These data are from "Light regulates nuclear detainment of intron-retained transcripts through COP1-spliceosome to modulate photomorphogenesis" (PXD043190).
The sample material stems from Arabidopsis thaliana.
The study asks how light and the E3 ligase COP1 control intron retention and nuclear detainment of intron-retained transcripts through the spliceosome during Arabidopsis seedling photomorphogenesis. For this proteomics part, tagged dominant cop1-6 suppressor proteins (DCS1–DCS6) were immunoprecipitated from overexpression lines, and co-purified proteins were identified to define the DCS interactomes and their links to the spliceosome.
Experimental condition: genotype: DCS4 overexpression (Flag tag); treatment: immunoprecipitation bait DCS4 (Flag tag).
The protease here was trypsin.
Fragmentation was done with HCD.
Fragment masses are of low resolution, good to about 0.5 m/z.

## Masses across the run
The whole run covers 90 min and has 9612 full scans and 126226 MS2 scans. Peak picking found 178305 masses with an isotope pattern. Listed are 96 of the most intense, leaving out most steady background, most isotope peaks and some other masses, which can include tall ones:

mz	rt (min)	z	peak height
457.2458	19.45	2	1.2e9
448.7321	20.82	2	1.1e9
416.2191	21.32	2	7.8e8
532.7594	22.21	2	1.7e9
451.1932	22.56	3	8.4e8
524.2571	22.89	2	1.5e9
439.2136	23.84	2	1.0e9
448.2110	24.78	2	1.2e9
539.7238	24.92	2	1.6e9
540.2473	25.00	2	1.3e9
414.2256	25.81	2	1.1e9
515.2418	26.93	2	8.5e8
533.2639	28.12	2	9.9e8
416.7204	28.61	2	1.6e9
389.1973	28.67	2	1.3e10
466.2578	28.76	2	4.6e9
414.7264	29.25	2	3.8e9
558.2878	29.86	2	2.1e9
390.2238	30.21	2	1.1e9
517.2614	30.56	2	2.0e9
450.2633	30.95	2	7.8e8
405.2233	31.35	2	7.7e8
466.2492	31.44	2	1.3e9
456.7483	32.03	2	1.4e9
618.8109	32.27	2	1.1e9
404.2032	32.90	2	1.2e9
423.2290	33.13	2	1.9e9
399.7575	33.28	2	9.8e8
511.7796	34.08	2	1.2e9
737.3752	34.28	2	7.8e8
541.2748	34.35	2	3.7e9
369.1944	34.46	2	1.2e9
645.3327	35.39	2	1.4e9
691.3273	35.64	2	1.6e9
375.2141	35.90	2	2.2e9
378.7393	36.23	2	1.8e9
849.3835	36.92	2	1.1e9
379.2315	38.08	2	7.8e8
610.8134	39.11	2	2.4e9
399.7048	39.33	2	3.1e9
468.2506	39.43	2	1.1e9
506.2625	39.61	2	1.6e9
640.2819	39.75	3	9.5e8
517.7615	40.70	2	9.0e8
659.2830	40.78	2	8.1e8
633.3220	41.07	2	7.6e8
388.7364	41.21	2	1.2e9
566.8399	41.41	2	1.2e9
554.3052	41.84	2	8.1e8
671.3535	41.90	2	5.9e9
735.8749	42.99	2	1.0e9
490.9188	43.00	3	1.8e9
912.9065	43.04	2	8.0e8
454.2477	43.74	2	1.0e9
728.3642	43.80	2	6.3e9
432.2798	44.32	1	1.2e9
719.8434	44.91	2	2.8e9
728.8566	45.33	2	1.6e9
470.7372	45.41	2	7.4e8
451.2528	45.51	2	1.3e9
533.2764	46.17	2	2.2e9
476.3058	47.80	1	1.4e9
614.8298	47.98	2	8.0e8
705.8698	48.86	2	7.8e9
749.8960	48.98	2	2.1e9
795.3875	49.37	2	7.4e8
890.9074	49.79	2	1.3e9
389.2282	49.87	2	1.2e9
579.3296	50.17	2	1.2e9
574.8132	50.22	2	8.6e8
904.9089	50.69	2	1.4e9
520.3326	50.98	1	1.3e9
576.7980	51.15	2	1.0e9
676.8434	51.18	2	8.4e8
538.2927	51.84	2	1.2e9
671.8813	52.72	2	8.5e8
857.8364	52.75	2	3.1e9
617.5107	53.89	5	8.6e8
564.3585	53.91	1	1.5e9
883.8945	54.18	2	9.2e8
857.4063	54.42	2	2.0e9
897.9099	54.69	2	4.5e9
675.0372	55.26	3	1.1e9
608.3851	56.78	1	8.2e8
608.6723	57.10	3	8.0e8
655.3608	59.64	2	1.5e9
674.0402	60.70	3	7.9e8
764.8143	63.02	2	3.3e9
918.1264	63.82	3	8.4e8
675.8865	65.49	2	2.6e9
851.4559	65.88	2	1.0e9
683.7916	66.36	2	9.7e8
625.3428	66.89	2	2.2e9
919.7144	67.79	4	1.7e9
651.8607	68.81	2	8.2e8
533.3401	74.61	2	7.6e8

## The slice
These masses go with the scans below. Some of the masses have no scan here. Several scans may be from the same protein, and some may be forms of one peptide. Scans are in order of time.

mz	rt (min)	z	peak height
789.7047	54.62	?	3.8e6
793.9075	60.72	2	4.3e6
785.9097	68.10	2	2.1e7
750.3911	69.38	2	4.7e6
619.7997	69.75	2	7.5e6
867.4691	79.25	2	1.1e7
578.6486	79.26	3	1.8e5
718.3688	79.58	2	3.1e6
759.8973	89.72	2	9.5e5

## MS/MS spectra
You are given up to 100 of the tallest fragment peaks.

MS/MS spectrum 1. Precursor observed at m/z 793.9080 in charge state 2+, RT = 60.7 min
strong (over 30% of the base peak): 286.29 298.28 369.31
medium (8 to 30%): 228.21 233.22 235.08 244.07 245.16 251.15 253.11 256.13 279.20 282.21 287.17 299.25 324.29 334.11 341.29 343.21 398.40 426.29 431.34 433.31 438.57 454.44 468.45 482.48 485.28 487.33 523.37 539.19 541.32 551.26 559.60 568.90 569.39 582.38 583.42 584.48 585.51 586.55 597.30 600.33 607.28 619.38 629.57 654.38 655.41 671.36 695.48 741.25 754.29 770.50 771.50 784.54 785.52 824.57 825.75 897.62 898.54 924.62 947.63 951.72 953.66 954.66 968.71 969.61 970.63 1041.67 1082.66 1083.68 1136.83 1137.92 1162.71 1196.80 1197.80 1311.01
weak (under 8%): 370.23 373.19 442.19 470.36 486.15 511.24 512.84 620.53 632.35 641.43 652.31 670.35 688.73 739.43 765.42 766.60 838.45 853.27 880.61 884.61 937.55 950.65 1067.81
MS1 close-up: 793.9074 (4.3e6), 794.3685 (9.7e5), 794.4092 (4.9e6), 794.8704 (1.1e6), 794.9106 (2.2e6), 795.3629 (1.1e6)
Proposed peptide: LALALGDENAVSM[Oxidation]PVA
Probability correct: 99%
Protein: Glyoxylate/succinic semialdehyde reductase 1 (GLYR1, Q9LSV0)
Marked peaks: {"y3": 286.29, "b4": 369.31, "b3": 298.28, "b10": 968.71, "b9": 897.62, "b5": 482.48, "b7": 654.38, "a5": 454.44, "y4": 433.31, "y6": 619.38, "a4": 341.29, "b9-NH3": 880.61, "b4 iso1": 370.23, "b11": 1067.81, "a6": 511.24, "b8-H2O": 765.42, "b10-H2O": 950.65}

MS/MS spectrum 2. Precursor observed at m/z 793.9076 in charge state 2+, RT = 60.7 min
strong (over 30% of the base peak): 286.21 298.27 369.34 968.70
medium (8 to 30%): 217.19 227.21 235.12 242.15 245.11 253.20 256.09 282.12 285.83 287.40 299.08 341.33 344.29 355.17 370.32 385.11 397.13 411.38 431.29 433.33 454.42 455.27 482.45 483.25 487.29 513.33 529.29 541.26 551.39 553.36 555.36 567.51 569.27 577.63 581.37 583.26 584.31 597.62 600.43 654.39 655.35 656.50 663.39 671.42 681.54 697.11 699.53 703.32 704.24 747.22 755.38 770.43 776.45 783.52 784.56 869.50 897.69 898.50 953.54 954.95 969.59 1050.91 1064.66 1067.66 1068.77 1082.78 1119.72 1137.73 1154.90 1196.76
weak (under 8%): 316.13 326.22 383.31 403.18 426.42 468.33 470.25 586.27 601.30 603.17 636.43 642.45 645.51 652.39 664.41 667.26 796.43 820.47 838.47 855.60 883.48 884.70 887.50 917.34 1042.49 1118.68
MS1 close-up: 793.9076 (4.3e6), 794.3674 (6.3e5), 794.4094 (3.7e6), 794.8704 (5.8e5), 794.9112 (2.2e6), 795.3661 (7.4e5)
The same precursor as scan 1 and at about the same time. The peaks in common include that scan's b4, b5, b7, b9, b10, b11, y3 and y4.
Proposed peptide: LALALGDENAVSM[Oxidation]PVA
Probability correct: 99%
Protein: Glyoxylate/succinic semialdehyde reductase 1 (GLYR1, Q9LSV0)
Marked peaks: {"y3": 286.21, "b3": 298.27, "b4": 369.34, "b10": 968.70, "b5": 482.45, "b12": 1154.90, "a5": 454.42, "a4": 341.33, "b7": 654.39, "b10 iso1": 969.59, "y4": 433.33, "b9": 897.69, "b12-NH3": 1137.73, "b8": 783.52, "b11": 1067.66, "b4 iso1": 370.32, "b7-H2O": 636.43}

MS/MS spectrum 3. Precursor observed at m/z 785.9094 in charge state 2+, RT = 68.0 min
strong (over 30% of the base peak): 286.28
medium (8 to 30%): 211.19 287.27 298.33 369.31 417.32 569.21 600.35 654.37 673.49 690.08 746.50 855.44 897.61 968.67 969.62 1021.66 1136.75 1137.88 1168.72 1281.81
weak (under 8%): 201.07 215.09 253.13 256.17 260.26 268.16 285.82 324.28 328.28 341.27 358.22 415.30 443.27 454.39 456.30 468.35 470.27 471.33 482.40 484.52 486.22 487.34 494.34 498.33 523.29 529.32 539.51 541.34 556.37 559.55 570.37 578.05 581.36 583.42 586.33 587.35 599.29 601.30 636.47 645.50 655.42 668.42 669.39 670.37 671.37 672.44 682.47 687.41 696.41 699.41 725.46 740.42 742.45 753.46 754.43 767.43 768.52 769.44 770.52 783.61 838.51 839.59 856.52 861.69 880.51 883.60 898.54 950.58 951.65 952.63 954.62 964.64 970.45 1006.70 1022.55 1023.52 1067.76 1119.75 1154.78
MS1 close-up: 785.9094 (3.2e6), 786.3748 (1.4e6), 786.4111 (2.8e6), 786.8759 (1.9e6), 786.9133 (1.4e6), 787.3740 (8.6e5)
Relative to scan 2, the neutral mass is about 16.00 Da lighter. Recurring here: scan 2's b5, b7, b8, b9, b10, b11, b12 and y3. Moved by the same mass: scan 2's y4 to 417.32.
Proposed peptide: LALALGDENAVSMPVA
Probability correct: 99%
Protein: Glyoxylate/succinic semialdehyde reductase 1 (GLYR1, Q9LSV0)
Marked peaks: {"y3": 286.28, "b10": 968.67, "b4": 369.31, "b12-H2O": 1136.75, "b12-H2O iso1": 1137.88, "b3": 298.33, "b10 iso1": 969.62, "y4": 417.32, "b7": 654.37, "b9": 897.61, "a5": 454.39, "b5": 482.40, "b11": 1067.76, "a4": 341.27, "b8": 783.61, "b10-NH3": 951.65, "b12": 1154.78, "b9 iso1": 898.54, "b10-H2O": 950.58, "b9-NH3": 880.51, "y8-H2O": 770.52, "b7-H2O": 636.47, "b6": 539.51}

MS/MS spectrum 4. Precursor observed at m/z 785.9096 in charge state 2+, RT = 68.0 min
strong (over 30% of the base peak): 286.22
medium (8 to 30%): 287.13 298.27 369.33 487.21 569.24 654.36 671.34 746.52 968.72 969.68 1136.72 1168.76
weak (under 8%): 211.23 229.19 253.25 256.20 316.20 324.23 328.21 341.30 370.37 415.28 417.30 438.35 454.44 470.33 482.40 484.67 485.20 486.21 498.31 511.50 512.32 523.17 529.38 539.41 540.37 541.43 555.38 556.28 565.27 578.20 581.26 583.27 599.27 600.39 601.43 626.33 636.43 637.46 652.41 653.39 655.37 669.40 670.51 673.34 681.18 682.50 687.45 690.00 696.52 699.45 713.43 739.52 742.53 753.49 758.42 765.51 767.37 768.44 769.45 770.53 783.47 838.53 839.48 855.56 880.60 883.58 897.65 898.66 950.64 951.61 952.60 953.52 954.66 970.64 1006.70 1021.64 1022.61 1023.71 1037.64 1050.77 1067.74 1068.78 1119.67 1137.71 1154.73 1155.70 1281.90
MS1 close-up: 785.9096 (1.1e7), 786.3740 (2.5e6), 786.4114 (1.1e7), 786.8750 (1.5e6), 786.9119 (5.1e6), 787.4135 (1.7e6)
The same precursor as scan 3 and at about the same time. Recurring here: scan 3's b7, b8, b9, b10, b11, b12, y3 and y4.
Proposed peptide: LALALGDENAVSMPVA
Probability correct: 99%
Protein: Glyoxylate/succinic semialdehyde reductase 1 (GLYR1, Q9LSV0)
Marked peaks: {"y3": 286.22, "b10": 968.72, "b4": 369.33, "b12-H2O": 1136.72, "b10 iso1": 969.68, "b3": 298.27, "b7": 654.36, "y5-NH3": 487.21, "y4": 417.30, "b9": 897.65, "b5": 482.40, "a5": 454.44, "b8": 783.47, "b11": 1067.74, "b12": 1154.73, "b9 iso1": 898.66, "y8-H2O": 770.53, "b10-H2O": 950.64, "b12 iso1": 1155.70, "b6": 539.41, "b4 iso1": 370.37, "b7 iso1": 655.37, "b8-H2O": 765.51, "a6": 511.50, "a4": 341.30, "b11 iso1": 1068.78, "b7-H2O": 636.43, "b9-NH3": 880.60}

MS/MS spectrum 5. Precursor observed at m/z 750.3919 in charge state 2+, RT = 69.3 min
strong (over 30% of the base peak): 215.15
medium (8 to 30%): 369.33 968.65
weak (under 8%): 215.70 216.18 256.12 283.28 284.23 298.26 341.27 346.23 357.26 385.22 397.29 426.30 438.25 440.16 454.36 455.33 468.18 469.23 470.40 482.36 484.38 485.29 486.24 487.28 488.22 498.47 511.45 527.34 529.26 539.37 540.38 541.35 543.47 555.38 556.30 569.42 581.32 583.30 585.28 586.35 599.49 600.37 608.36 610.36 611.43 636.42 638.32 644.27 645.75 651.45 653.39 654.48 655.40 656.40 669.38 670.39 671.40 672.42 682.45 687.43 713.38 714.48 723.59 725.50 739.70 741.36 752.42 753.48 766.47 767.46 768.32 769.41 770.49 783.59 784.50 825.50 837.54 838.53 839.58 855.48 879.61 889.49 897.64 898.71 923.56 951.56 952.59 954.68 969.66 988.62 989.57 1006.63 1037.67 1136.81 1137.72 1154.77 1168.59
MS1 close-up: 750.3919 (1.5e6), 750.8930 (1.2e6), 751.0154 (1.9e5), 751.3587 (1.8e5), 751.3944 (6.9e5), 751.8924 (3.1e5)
Relative to scan 3, this peptide measures about 71.04 Da lighter. Shared peaks include scan 3's b3, b4, b5, b6, b7 and b10. Moved by the same mass: scan 3's y3 to 215.15 (y2 here), y4 to 346.23 (y3 here).
Proposed peptide: LALALGDENAVSMPV
Probability correct: 99%
Protein: Glyoxylate/succinic semialdehyde reductase 1 (GLYR1, Q9LSV0)
Marked peaks: {"y2": 215.15, "b10": 968.65, "b4": 369.33, "b3": 298.26, "b7": 654.48, "y3": 346.23, "b10 iso1": 969.66, "b5": 482.36, "a5": 454.36, "b6": 539.37, "a4": 341.27, "b10-NH3": 951.56, "b7 iso1": 655.40, "a6": 511.45, "b7-H2O": 636.42, "b9-H2O": 879.61}

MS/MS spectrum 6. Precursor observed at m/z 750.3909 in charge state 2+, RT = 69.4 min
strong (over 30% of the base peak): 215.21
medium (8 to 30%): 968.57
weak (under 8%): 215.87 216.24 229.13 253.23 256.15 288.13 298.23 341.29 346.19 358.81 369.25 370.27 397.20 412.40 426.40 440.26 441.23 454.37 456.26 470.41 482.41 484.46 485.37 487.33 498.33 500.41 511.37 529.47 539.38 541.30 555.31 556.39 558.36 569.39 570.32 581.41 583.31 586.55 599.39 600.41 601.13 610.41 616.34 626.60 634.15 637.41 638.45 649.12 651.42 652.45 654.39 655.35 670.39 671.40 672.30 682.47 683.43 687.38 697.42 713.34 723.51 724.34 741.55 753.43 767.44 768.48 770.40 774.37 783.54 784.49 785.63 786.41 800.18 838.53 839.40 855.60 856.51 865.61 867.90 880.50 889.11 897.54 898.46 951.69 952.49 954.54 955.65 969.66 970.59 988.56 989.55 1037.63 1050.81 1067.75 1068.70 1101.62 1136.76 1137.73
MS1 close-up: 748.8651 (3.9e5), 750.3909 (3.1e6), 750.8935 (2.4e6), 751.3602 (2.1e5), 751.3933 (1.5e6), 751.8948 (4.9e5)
The same precursor as scan 5 and at about the same time. Recurring here: scan 5's b3, b4, b5, b6, b7, b10, y2 and y3.
Proposed peptide: LALALGDENAVSMPV
Probability correct: 99%
Protein: Glyoxylate/succinic semialdehyde reductase 1 (GLYR1, Q9LSV0)
Marked peaks: {"y2": 215.21, "b10": 968.57, "b4": 369.25, "b3": 298.23, "b7": 654.39, "y3": 346.19, "b9": 897.54, "b5": 482.41, "b10 iso1": 969.66, "b8": 783.54, "a5": 454.37, "b6": 539.38, "b9-NH3": 880.50, "a4": 341.29, "b9 iso1": 898.46}

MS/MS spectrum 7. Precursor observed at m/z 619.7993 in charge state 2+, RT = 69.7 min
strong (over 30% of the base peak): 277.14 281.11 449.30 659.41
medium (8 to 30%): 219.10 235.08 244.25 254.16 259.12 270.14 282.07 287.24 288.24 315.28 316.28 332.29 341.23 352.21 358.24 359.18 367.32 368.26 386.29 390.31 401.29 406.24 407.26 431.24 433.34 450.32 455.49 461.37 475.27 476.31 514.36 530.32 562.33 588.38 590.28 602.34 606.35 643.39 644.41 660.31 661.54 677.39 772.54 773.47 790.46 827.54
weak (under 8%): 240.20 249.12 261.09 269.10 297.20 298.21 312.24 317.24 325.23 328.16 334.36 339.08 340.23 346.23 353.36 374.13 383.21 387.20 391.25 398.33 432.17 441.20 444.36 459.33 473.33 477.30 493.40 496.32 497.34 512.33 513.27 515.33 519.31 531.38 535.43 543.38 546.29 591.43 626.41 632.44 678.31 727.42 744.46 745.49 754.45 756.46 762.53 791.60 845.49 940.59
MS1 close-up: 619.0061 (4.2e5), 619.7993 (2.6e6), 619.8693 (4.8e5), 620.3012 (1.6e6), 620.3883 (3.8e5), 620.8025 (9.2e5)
Proposed peptide: ALFEESIPAFD
Probability correct: 99%
Protein: Glyoxylate/succinic semialdehyde reductase 1 (GLYR1, Q9LSV0)
Marked peaks: {"y4": 449.30, "y2": 281.11, "b6-H2O": 659.41, "b7-H2O": 772.54, "b6": 677.39, "y4 iso1": 450.32, "b6-H2O iso1": 660.31, "b7": 790.46, "b3": 332.29, "b4": 461.37, "y3": 352.21, "b5": 590.28, "b7-H2O iso1": 773.47, "y5": 562.33, "y4-H2O": 431.24, "a4": 433.34, "b7 iso1": 791.60, "b9-H2O": 940.59, "b6 iso1": 678.31}

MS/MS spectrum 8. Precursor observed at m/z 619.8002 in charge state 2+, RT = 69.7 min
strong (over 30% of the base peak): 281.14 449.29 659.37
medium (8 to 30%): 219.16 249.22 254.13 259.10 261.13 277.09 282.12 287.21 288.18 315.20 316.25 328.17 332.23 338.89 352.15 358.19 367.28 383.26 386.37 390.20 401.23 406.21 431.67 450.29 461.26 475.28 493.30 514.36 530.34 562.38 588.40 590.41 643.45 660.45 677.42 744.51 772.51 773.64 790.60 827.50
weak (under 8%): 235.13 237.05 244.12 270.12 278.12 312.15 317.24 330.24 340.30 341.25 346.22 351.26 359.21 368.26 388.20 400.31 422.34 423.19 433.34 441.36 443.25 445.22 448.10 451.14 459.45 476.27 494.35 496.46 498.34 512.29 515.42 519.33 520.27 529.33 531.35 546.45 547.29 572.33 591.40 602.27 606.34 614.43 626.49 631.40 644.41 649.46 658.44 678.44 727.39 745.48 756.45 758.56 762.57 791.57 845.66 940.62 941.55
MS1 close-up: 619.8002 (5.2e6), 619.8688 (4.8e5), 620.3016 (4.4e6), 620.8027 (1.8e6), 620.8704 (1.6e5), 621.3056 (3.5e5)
The same precursor as scan 7 and at about the same time. Recurring here: scan 7's b4, b5, b6, b7, y2, y3, y4 and y5.
Proposed peptide: ALFEESIPAFD
Probability correct: 99%
Protein: Glyoxylate/succinic semialdehyde reductase 1 (GLYR1, Q9LSV0)
Marked peaks: {"y4": 449.29, "y2": 281.14, "b6-H2O": 659.37, "b7-H2O": 772.51, "b6": 677.42, "y4 iso1": 450.29, "b7-H2O iso1": 773.64, "b5": 590.41, "b4": 461.26, "b3": 332.23, "b7": 790.60, "b6-H2O iso1": 660.45, "y5": 562.38, "y3": 352.15, "b4-H2O": 443.25, "a4": 433.34, "b9-H2O": 940.62, "b6 iso1": 678.44, "b5-H2O": 572.33, "b5 iso1": 591.40, "y6-H2O": 631.40, "b9-H2O iso1": 941.55, "b7 iso1": 791.57}

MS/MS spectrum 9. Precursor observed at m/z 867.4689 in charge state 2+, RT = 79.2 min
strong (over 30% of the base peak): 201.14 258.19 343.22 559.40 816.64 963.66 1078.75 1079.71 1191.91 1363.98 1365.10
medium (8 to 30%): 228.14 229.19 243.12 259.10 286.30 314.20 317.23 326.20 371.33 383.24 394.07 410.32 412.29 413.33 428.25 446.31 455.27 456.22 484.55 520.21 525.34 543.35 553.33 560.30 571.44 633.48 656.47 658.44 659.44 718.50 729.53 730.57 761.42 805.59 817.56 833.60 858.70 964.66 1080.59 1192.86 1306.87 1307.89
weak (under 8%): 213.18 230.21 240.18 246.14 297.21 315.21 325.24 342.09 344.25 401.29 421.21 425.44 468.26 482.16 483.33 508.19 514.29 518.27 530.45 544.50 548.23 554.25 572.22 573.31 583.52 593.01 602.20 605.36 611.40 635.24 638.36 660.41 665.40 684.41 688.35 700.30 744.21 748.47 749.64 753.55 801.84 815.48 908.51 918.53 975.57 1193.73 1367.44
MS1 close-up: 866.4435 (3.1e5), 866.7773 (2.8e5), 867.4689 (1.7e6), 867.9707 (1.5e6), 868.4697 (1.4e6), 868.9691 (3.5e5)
Proposed peptide: SLGLGDLDFSAVIEAVK
Probability correct: 99%
Protein: Glyoxylate/succinic semialdehyde reductase 1 (GLYR1, Q9LSV0)
Marked peaks: {"b3": 258.19, "y13": 1363.98, "y10": 1078.75, "y13 iso1": 1365.10, "y9": 963.66, "y8": 816.64, "a4": 343.22, "b2": 201.14, "y11": 1191.91, "y5": 559.40, "y10 iso1": 1079.71, "y4": 446.31, "y7": 729.53, "y6": 658.44, "y9 iso1": 964.66, "y12": 1306.87, "y3": 317.23, "y8 iso1": 817.56, "b5": 428.25, "prec-H2O++": 858.70, "b6-H2O": 525.34, "y11 iso1": 1192.86, "b5-H2O": 410.32, "y2-H2O": 228.14, "y6 iso1": 659.44, "b4": 371.33, "y7 iso1": 730.57, "y12 iso1": 1307.89, "b6": 543.35, "y5 iso1": 560.30, "b7": 656.47, "y2": 246.14, "b9": 918.53, "b7-H2O": 638.36, "b8-H2O": 753.55, "b3-H2O": 240.18}

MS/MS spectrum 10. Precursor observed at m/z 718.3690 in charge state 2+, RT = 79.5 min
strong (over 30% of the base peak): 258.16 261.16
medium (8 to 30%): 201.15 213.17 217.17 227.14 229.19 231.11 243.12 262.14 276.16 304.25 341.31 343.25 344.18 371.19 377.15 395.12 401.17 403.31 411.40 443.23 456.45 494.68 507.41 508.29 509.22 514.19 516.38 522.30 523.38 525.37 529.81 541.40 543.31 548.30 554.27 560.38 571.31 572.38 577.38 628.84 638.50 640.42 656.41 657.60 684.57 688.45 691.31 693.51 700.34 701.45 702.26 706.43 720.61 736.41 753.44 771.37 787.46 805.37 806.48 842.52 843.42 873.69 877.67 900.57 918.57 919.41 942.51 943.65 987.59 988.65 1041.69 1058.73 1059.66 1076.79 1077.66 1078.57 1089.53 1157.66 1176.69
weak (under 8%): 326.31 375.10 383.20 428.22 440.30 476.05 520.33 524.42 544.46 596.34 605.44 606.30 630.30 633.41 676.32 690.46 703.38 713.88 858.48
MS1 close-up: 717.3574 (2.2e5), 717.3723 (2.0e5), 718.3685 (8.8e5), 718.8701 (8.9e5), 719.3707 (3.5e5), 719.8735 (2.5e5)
Against scan 9, the neutral mass is about 298.20 Da lighter. Shared peaks include that scan's b2, b3, b4, b5, b6, b7 and b9. Shifted by that mass: scan 9's y5 to 261.16 (y2 here).
Proposed peptide: SLGLGDLDFSAVIE
Probability correct: 99%
Protein: Glyoxylate/succinic semialdehyde reductase 1 (GLYR1, Q9LSV0)
Marked peaks: {"y2": 261.16, "b3": 258.16, "b2": 201.15, "b8": 771.37, "b6-H2O": 525.37, "b9": 918.57, "b4": 371.19, "b7": 656.41, "b8-H2O": 753.44, "b9 iso1": 919.41, "b6": 543.31, "y2-H2O": 243.12, "b5": 428.22}

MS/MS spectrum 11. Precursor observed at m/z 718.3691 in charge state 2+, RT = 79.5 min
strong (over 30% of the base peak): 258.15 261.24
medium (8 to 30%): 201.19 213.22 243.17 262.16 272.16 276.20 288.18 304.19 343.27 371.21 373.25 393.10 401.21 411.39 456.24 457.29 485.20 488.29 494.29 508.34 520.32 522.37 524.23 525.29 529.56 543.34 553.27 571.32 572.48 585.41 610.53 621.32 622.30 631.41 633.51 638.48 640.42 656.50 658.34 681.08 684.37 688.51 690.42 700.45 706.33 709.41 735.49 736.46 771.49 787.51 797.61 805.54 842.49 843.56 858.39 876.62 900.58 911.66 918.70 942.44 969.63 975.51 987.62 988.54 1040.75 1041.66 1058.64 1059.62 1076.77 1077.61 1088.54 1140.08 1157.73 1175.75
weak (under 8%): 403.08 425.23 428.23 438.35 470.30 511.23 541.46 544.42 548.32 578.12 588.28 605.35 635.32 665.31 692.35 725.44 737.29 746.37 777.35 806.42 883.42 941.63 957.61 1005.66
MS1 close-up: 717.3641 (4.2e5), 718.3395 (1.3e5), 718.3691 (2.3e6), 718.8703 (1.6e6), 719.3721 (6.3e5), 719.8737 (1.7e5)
The same precursor as scan 10 and at about the same time. Shared peaks include that scan's b2, b3, b4, b5, b6, b7, b8 and y2.
Proposed peptide: SLGLGDLDFSAVIE
Probability correct: 99%
Protein: Glyoxylate/succinic semialdehyde reductase 1 (GLYR1, Q9LSV0)
Marked peaks: {"y2": 261.24, "b3": 258.15, "b11-H2O": 1058.64, "a4 or y3-NH3": 343.27, "b8": 771.49, "b7-H2O": 638.48, "b2": 201.19, "b10-H2O": 987.62, "b11-H2O iso1": 1059.62, "b6": 543.34, "b9-H2O": 900.58, "b6-H2O": 525.29, "b12-H2O": 1157.73, "b7": 656.50, "b12": 1175.75, "b4": 371.21, "b10-H2O iso1": 988.54, "prec-H2O++": 709.41, "b10": 1005.66, "y6": 665.31, "b5": 428.23}

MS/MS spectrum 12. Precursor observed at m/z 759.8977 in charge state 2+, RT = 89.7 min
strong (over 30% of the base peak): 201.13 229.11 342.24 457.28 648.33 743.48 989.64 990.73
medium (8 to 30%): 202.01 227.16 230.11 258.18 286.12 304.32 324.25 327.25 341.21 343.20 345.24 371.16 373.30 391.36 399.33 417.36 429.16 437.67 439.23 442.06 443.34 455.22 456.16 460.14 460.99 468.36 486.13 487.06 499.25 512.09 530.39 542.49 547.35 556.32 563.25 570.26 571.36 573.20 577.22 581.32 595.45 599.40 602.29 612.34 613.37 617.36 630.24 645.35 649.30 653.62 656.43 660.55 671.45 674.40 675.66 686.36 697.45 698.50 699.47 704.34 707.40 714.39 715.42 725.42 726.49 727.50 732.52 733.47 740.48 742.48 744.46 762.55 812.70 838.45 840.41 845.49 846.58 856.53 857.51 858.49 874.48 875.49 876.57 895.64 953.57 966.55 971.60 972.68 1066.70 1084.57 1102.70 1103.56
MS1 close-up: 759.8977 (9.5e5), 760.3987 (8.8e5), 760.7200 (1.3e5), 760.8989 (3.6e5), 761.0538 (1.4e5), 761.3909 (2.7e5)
Proposed peptide: SGLSSDTLLDILDLG
Probability correct: 99%
Protein: Glyoxylate/succinic semialdehyde reductase 1 (GLYR1, Q9LSV0)
Marked peaks: {"b10": 989.64, "b8-H2O": 743.48, "b10 iso1": 990.73, "b7": 648.33, "b9": 874.48, "b11": 1102.70, "b9-H2O": 856.53, "b8-H2O iso1": 744.46, "b11 iso1": 1103.56, "b10-H2O": 971.60, "b11-H2O": 1084.57, "b4": 345.24, "y3": 304.32, "y6": 645.35, "b3": 258.18, "b6": 547.35, "b9-H2O iso1": 857.51, "y5": 530.39, "b7 iso1": 649.30, "y4": 417.36, "b4-H2O": 327.25}

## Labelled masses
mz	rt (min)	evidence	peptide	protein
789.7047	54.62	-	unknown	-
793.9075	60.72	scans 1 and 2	LALALGDENAVSM[Oxidation]PVA	GLYR1
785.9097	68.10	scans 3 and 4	LALALGDENAVSMPVA	GLYR1
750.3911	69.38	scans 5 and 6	LALALGDENAVSMPV	GLYR1
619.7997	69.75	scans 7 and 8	ALFEESIPAFD	GLYR1
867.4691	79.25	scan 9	SLGLGDLDFSAVIEAVK	GLYR1
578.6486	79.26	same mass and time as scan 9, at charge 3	SLGLGDLDFSAVIEAVK	GLYR1
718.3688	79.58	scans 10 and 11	SLGLGDLDFSAVIE	GLYR1
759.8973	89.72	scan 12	SGLSSDTLLDILDLG	GLYR1

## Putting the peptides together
- Scans 1, 2, 3, 4, 5, 6, 7, 8, 9, 10, 11 and 12: 6 peptides of Glyoxylate/succinic semialdehyde reductase 1 (GLYR1, Q9LSV0). These scans cover residues 141-151, 194-208, 242-257 and 269-285 of its 289 residues.